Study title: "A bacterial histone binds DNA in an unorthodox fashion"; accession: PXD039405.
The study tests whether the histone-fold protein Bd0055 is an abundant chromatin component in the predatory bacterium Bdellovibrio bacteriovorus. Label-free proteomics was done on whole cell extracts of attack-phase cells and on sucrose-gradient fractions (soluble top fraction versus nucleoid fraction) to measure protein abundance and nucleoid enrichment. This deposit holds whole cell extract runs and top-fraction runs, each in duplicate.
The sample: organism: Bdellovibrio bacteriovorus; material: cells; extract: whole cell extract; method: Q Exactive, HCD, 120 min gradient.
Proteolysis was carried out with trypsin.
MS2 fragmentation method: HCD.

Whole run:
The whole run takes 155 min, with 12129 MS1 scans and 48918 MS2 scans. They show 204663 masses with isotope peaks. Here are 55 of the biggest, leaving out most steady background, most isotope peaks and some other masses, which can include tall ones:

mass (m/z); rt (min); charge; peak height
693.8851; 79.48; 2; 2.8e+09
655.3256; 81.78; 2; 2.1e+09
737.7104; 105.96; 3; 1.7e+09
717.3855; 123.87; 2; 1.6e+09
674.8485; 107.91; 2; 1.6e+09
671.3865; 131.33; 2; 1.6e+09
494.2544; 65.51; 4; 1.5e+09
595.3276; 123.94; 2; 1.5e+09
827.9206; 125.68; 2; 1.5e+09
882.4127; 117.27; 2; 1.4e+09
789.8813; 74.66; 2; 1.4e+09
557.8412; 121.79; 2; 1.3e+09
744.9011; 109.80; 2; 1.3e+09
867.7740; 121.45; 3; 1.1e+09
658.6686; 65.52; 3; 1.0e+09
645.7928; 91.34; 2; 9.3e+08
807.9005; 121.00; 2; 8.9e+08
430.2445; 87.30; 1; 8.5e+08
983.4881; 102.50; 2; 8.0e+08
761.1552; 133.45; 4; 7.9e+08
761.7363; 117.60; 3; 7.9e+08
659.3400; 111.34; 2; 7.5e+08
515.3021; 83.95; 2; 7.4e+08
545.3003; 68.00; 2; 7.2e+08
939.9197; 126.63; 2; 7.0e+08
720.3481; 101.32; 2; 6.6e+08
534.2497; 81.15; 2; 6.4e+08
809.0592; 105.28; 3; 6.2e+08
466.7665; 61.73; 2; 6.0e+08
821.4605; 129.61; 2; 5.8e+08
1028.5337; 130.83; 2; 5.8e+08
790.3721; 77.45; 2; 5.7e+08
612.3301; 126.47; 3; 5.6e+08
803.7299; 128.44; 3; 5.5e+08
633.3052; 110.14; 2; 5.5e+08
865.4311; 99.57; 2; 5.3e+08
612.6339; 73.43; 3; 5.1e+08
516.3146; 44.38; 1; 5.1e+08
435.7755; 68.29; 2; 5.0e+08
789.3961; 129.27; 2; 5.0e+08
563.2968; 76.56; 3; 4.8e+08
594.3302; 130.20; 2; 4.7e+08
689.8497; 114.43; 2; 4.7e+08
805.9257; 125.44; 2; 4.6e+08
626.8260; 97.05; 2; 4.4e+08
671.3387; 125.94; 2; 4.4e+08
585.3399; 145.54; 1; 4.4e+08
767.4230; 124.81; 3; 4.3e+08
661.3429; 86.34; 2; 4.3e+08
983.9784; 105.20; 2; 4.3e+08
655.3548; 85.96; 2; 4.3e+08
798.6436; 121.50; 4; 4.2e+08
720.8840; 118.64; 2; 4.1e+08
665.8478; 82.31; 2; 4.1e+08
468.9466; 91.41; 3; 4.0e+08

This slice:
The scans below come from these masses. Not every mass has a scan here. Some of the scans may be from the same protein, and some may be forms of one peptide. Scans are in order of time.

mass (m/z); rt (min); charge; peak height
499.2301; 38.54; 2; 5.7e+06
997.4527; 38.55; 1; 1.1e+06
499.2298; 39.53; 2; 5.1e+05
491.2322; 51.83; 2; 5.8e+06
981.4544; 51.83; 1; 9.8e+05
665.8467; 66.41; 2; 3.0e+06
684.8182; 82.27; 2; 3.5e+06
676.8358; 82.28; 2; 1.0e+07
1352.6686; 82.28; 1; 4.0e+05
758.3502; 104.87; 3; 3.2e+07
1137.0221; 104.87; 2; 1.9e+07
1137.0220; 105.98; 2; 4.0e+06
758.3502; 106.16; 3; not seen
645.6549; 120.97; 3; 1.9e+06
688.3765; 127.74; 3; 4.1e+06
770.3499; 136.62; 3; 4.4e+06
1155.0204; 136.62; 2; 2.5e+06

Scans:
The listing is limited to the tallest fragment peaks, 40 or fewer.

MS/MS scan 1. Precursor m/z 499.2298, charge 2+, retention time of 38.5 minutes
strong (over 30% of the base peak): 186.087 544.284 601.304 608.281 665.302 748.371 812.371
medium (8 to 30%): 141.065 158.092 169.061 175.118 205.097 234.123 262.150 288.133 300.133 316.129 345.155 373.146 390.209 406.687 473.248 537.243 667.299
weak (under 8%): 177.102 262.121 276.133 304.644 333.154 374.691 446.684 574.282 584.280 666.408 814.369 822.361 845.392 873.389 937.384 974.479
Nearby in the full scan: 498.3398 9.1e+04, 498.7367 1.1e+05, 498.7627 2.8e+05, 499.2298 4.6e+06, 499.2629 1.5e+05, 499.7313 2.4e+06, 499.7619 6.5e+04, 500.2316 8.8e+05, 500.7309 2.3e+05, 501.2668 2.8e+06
Assignments: y_1 +R = 175.118, y_2 +S = 262.150, y_3 +Q = 390.209, y_4 +M[Oxidation] = 537.243, y_5 +A = 608.281, y_5^2 = 304.644, y_6 +G = 665.302, y_7 +F = 812.371, y_7^2 = 406.687, b_2 +AN = 186.087, b_3 +F = 333.154, y_4-CH4SO = 473.248, y_5-CH4SO = 544.284, y_6-CH4SO = 601.304, y_7-CH4SO = 748.371, y_7-CH4SO^2 = 374.691, b_2-NH3 = 169.061, b_3-NH3 = 316.129, b_4-NH3 = 373.146, a_2 = 158.092, int(FG-CO) = 177.102, int(FG) = 205.097, int(FGA) = 276.133
Hits:
1. ANFGAM[Oxidation]QSR - 99%

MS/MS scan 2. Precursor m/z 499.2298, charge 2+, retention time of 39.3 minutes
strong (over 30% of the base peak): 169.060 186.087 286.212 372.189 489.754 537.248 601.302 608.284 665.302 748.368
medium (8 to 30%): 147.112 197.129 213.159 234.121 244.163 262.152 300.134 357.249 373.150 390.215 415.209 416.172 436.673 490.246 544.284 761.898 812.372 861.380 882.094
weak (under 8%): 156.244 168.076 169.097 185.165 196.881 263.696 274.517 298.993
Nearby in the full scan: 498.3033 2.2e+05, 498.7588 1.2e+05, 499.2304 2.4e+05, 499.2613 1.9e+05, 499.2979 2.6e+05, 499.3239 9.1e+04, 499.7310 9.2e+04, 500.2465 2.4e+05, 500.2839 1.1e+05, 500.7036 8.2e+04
The same precursor as scan 1. The peaks in common include that scan's b_2, y_2, y_3, y_4, y_5, y_6 and y_7.
Assignments: y_2 +SR = 262.152, y_3 +Q = 390.215, y_4 +M[Oxidation] = 537.248, y_5 +A = 608.284, y_6 +G = 665.302, y_7 +F = 812.372, b_2 +AN = 186.087, y_5-CH4SO = 544.284, b_2-H2O = 168.076, b_2-NH3 = 169.060, b_4-NH3 = 373.150
Hits:
1. ANFGAM[Oxidation]QSR - 99%

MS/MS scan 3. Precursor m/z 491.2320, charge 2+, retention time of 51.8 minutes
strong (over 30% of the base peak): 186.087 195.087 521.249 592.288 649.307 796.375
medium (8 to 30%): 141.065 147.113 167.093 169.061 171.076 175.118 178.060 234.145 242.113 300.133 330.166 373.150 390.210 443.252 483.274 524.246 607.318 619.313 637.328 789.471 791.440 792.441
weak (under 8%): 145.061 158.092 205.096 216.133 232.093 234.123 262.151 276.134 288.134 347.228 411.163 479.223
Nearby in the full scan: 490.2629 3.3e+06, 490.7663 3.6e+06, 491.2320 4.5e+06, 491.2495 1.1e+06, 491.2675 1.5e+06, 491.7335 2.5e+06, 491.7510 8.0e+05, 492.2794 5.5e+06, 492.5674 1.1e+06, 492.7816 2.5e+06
Relative to scan 1, the neutral mass is about 16.00 Da lighter. Shared peaks include that scan's b_2, y_1, y_2 and y_3. Shifted by that mass: scan 1's y_4 to 521.249, y_5 to 592.288, y_6 to 649.307, y_7 to 796.375.
Assignments: y_1 +R = 175.118, y_2 +S = 262.151, y_3 +Q = 390.210, y_4 +M = 521.249, y_5 +A = 592.288, y_6 +G = 649.307, y_7 +F = 796.375, b_2 +AN = 186.087, y_5-NH3^2 = 288.134, b_2-NH3 = 169.061, b_4-NH3 = 373.150, a_2 = 158.092, int(FG) = 205.096, int(FGA) = 276.134
Hits:
1. ANFGAMQSR - 99%

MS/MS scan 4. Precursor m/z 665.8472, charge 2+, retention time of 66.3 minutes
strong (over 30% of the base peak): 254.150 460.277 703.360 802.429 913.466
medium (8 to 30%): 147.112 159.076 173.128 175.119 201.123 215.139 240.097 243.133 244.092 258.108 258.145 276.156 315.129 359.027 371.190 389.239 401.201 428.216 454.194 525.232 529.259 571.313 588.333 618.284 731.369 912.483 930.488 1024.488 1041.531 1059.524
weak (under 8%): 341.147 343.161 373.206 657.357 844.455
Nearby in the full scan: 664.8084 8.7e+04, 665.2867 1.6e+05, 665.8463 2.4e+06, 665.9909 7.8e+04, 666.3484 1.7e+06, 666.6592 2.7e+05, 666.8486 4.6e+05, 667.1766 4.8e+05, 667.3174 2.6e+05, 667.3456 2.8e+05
Assignments: y_1 +K = 147.112, y_2 +E = 276.156, y_3 +I = 389.239, y_4 +A = 460.277, y_5 +Q = 588.333, y_6 +D = 703.360, y_7 +V = 802.429, y_8 +Q = 930.488, y_9 +E = 1059.524, b_2 +AS = 159.076, b_4 +LE = 401.201, b_5 +Q = 529.259, y_2-H2O = 258.145, y_8-H2O = 912.483, y_8-NH3 = 913.466, b_3-H2O = 254.150, a_4 = 373.206, int(SL-CO) = 173.128, int(SL) = 201.123, int(LE-CO) = 215.139, int(EQ-H2O) = 240.097, int(LE) = 243.133, int(DQ) = 244.092, int(EQ) = 258.108, int(DQA) = 315.129, int(QVD) = 343.161, int(LEQ) = 371.190, int(DQAI) = 428.216
Hits:
1. ASLEQVDQAIEK - 99%

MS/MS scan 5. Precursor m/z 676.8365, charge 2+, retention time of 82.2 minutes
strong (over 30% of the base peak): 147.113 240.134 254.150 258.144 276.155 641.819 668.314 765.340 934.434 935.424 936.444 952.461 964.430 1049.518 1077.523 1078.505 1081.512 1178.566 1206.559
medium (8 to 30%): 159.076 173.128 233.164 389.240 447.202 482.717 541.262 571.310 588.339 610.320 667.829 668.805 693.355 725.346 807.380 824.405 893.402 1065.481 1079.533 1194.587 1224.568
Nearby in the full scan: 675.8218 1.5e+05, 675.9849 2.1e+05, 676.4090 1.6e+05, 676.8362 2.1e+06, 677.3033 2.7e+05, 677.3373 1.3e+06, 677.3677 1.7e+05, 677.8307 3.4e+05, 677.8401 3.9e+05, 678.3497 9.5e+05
Compared with scan 4, this peptide measures about 21.98 Da heavier. Recurring here: scan 4's b_2, y_1, y_2, y_3 and y_5. Moved by the same mass: that scan's y_6 to 725.346, y_7 to 824.405, y_8 to 952.461, y_9 to 1081.512.
Assignments: y_1 +K = 147.113, y_2 +E = 276.155, y_3 +I = 389.240, y_5 +QA = 588.339, y_6 +D[Cation:Na] = 725.346, y_7 +V = 824.405, y_8 +Q = 952.461, y_9 +E = 1081.512, y_9^2 = 541.262, y_10 +L = 1194.587, b_2 +AS = 159.076, b_7 = 765.340, b_8 +Q = 893.402, b_9 +A = 964.430, b_10 +I = 1077.523, b_11 +E = 1206.559, y_2-H2O = 258.144, y_5-NH3 = 571.310, y_7-NH3 = 807.380, b_3-H2O = 254.150, b_6-H2O = 610.320, a_9 = 936.444, a_10 = 1049.518, a_11 = 1178.566, prec-H2O^2 = 667.829, prec-NH3^2 = 668.314
Hits:
1. ASLEQVDQAIEK, carrying a sodium ion in place of a proton (+21.982 Da) at an undetermined site - 90%

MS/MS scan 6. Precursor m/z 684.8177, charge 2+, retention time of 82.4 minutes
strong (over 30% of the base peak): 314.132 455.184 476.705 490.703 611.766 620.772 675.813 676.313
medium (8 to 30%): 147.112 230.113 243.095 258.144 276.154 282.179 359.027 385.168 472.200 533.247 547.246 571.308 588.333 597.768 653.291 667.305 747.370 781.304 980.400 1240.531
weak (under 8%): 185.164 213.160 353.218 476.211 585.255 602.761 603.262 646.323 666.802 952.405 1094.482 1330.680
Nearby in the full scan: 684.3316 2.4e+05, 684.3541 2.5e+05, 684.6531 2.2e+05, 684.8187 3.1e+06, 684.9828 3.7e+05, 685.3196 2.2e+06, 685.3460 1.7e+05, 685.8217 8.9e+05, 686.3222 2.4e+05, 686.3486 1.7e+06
Assignments: y_1 +K = 147.112, y_2 +E = 276.154, y_5 +QAI = 588.333, b_7 = 781.304, b_9 +QA = 980.400, y_2-H2O = 258.144, y_5-NH3 = 571.308, y_8-NH3^2 = 476.211, a_9 = 952.405, prec-H2O^2 = 675.813, prec-NH3^2 = 676.313
Hits:
1. ASLEQVDQAIEK and a calcium ion in place of two protons (+37.947 Da), position not fixed by the fragments - 30%

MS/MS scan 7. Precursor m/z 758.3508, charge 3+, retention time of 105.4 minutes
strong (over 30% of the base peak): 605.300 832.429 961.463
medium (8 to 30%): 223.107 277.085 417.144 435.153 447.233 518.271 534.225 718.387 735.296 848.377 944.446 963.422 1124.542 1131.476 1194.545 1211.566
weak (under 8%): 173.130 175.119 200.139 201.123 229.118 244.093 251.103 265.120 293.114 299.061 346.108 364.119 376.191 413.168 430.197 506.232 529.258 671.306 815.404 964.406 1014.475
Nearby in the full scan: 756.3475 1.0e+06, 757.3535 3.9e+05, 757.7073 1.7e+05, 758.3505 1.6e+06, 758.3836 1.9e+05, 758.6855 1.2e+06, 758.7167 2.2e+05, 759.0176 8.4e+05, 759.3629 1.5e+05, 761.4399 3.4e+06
Assignments: y_1 +R = 175.119, y_3 +NS = 376.191, y_4 +A = 447.233, y_5 +A = 518.271, y_6 +S = 605.300, y_7 +L = 718.387, y_8 +N = 832.429, y_9 +E = 961.463, y_10 +Y = 1124.542, y_11 +S = 1211.566, b_2 +M[Oxidation]E = 277.085, b_3 +S = 364.119, b_4 +A = 435.153, b_5 +V = 534.225, b_7 +SN = 735.296, b_8 +L = 848.377, b_9 +D = 963.422, y_4-NH3 = 430.197, y_8-NH3 = 815.404, y_9-NH3 = 944.446, y_11-NH3 = 1194.545, b_3-H2O = 346.108, b_4-H2O = 417.144, b_11-H2O = 1131.476, a_5 = 506.232, int(LS-CO) = 173.130, int(LS) = 201.123, int(SY-CO) = 223.107, int(LD) = 229.118, int(EN) = 244.093, int(SY) = 251.103, int(YE-CO) = 265.120, int(YE) = 293.114
Hits:
1. M[Oxidation]ESAVSNLDVSYENLSAANSR - 99%

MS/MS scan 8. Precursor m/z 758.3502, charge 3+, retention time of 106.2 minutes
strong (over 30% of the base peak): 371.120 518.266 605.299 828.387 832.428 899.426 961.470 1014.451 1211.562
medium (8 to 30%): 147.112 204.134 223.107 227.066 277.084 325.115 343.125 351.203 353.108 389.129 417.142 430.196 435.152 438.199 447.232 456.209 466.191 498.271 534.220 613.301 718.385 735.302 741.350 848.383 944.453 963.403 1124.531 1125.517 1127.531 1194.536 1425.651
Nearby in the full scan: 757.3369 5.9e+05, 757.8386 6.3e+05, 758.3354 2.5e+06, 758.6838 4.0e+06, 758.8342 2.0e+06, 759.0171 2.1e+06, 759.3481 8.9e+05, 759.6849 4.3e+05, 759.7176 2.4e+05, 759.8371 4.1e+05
Same precursor as scan 7. The peaks in common include scan 7's y_4, y_5, y_6, y_7, y_8, y_9, y_10 and y_11.
Assignments: y_4 = 447.232, y_5 +A = 518.266, y_6 +S = 605.299, y_7 +L = 718.385, y_8 +N = 832.428, y_9 +E = 961.470, y_10 +Y = 1124.531, y_11 +S = 1211.562, y_13 +DV = 1425.651, b_2 +M[Oxidation]E = 277.084, b_4 +SA = 435.152, b_5 +V = 534.220, b_7 +SN = 735.302, b_8 +L = 848.383, b_9 +D = 963.403, y_9-NH3 = 944.453, y_11-NH3 = 1194.536, b_4-H2O = 417.142, int(SNLD) = 430.196
Hits:
1. M[Oxidation]ESAVSNLDVSYENLSAANSR - 99%
Another precursor seems to contribute: EDGSIDASQDFFGK [z=2] - y_1 = 147.112, y_2 = 204.134, y_3 = 351.203, b_4 = 389.129, y_4 = 498.271, y_5 = 613.301, y_6 = 741.350, y_7 = 828.387, y_8 = 899.426, y_9 = 1014.451, y_10 = 1127.531

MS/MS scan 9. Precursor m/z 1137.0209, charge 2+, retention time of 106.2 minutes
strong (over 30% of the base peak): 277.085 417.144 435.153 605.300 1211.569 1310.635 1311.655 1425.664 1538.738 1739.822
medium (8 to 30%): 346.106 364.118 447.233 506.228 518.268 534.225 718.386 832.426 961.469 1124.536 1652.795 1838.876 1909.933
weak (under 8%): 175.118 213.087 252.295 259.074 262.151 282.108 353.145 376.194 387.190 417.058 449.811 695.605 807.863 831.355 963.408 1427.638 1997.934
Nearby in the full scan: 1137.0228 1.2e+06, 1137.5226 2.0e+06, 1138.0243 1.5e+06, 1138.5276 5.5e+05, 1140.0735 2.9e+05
Same neutral mass as scan 8, in a different charge state and at about the same time. The peaks in common include that scan's y_5, y_6, y_7, y_8, y_9, y_10, y_11 and y_13.
Assignments: y_1 +R = 175.118, y_2 +S = 262.151, y_3 +N = 376.194, y_4 +A = 447.233, y_5 +A = 518.268, y_6 +S = 605.300, y_7 +L = 718.386, y_8 +N = 832.426, y_9 +E = 961.469, y_10 +Y = 1124.536, y_11 +S = 1211.569, y_12 +V = 1310.635, y_13 +D = 1425.664, y_14 +L = 1538.738, y_15 +N = 1652.795, y_16 +S = 1739.822, y_17 +V = 1838.876, y_18 +A = 1909.933, b_2 +M[Oxidation]E = 277.085, b_3 +S = 364.118, b_4 +A = 435.153, b_5 +V = 534.225, b_9 = 963.408, b_2-CH4SO = 213.087, b_2-H2O = 259.074, b_3-H2O = 346.106, b_4-H2O = 417.144, b_8-NH3 = 831.355, a_5 = 506.228, int(ESAV) = 387.190
Hits:
1. M[Oxidation]ESAVSNLDVSYENLSAANSR - 99%

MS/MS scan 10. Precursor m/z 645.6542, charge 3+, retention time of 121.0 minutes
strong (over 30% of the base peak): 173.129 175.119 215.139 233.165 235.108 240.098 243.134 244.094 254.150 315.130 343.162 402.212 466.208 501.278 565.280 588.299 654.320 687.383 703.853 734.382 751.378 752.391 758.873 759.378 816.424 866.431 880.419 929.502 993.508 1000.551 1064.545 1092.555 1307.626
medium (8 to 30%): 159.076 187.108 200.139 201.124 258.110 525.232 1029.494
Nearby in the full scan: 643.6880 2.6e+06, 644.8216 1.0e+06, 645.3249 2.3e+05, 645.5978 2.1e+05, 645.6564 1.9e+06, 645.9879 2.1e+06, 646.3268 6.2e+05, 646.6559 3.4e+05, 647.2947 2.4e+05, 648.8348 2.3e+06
Against scan 4, this peptide measures about 604.26 Da heavier. Shared peaks include scan 4's b_2. Shifted by that mass: that scan's y_1 to 751.378 (y_6 here), y_2 to 880.419 (y_7 here), y_3 to 993.508 (y_8 here), y_4 to 1064.545 (y_9 here), y_6 to 1307.626 (y_11 here).
Assignments: y_1 +R = 175.119, y_4 +SGM[Oxidation] = 466.208, y_5 +V = 565.280, y_6 +K[Carboxymethyl] = 751.378, y_7 +E = 880.419, y_8 +I = 993.508, y_9 +A = 1064.545, y_11 +DQ = 1307.626, y_11^2 = 654.320, y_12^2 +V = 703.853, b_2 +AS = 159.076, y_4-CH4SO = 402.212, y_5-CH4SO = 501.278, y_6-CH4SO = 687.383, y_7-CH4SO = 816.424, y_8-CH4SO = 929.502, y_13-H2O^2 = 758.873, b_3-H2O = 254.150, int(SL-CO) = 173.129, int(VS) = 187.108, int(SL) = 201.124, int(LE-CO) = 215.139, int(EQ-H2O) = 240.098, int(LE) = 243.134, int(DQ) = 244.094, int(EQ) = 258.110, int(DQA) = 315.130, int(QVD) = 343.162, y_13-H2O^2 iso1 = 759.378
Hits:
1. ASLEQVDQAIEK[Carboxymethyl]VSGM[Oxidation]R - 75%

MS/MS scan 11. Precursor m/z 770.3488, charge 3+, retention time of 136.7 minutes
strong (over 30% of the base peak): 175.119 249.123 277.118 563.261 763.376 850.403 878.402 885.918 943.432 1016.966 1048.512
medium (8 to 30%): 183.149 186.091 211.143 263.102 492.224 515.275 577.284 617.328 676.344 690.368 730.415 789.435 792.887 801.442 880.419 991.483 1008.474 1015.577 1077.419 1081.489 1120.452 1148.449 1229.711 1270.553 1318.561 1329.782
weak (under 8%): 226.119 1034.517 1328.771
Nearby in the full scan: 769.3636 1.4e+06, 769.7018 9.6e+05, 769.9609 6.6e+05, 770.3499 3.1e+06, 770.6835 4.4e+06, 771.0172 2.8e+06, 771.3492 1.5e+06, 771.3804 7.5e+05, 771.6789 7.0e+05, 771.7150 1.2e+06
Assignments: y_1 +R = 175.119, y_4 +MAD = 492.224, y_5 +A = 563.261, y_6 +I = 676.344, y_7 +S = 763.376, y_8 +D = 878.402, y_9 +I = 991.483, y_10 +G = 1048.512, y_17^2 = 850.403, y_18^2 +A = 885.918, y_19^2 +D = 943.432, y_20^2 +F = 1016.966, y_21^2 +E = 1081.489, b_2 +FE = 277.118, b_10 = 1077.419, b_11 +A = 1148.449, b_13 +LG = 1318.561, a_2 = 249.123, a_11 = 1120.452, int(FD) = 263.102
Hits:
1. FEFDADSTAAALGIDSIAMADR and a sodium ion in place of a proton (+21.982 Da), position not fixed by the fragments - 90%

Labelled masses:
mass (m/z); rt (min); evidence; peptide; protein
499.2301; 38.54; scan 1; ANFGAM[Oxidation]QSR; fliC1
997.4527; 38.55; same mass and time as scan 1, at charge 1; ANFGAM[Oxidation]QSR; fliC1
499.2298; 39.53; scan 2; ANFGAM[Oxidation]QSR; fliC1
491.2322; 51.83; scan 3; ANFGAMQSR; fliC1
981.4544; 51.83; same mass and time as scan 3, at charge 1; ANFGAMQSR; fliC1
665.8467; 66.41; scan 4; ASLEQVDQAIEK; fliC1
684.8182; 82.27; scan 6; ASLEQVDQAIEK and a calcium ion in place of two protons (+37.947 Da), position not fixed by the fragments (only a guess); fliC1, if the peptide is right
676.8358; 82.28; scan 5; ASLEQVDQAIEK, carrying a sodium ion in place of a proton (+21.982 Da) at an undetermined site; fliC1
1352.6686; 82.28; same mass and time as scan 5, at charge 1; ASLEQVDQAIEK with a sodium ion in place of a proton (+21.982 Da) (unlocalised); fliC1
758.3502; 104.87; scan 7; M[Oxidation]ESAVSNLDVSYENLSAANSR; fliC1
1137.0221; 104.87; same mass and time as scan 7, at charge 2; M[Oxidation]ESAVSNLDVSYENLSAANSR; fliC1
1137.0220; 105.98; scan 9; M[Oxidation]ESAVSNLDVSYENLSAANSR; fliC1
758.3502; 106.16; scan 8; M[Oxidation]ESAVSNLDVSYENLSAANSR; fliC1
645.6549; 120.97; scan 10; ASLEQVDQAIEK[Carboxymethyl]VSGM[Oxidation]R (uncertain); fliC1, if the peptide is right
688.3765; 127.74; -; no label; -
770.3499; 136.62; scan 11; FEFDADSTAAALGIDSIAMADR with a sodium ion in place of a proton (+21.982 Da) (unlocalised); fliC1
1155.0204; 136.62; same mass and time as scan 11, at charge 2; FEFDADSTAAALGIDSIAMADR + a sodium ion in place of a proton (+21.982 Da) (site open); fliC1

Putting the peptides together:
- Scans 1, 2, 3, 4, 5, 7, 8, 9 and 11: 4 peptides of Flagellin (fliC1, Q5W1M9). These scans cover residues 161-182, 187-198 and 204-233 of its 274 residues. Scans 6 and 10 may belong here too.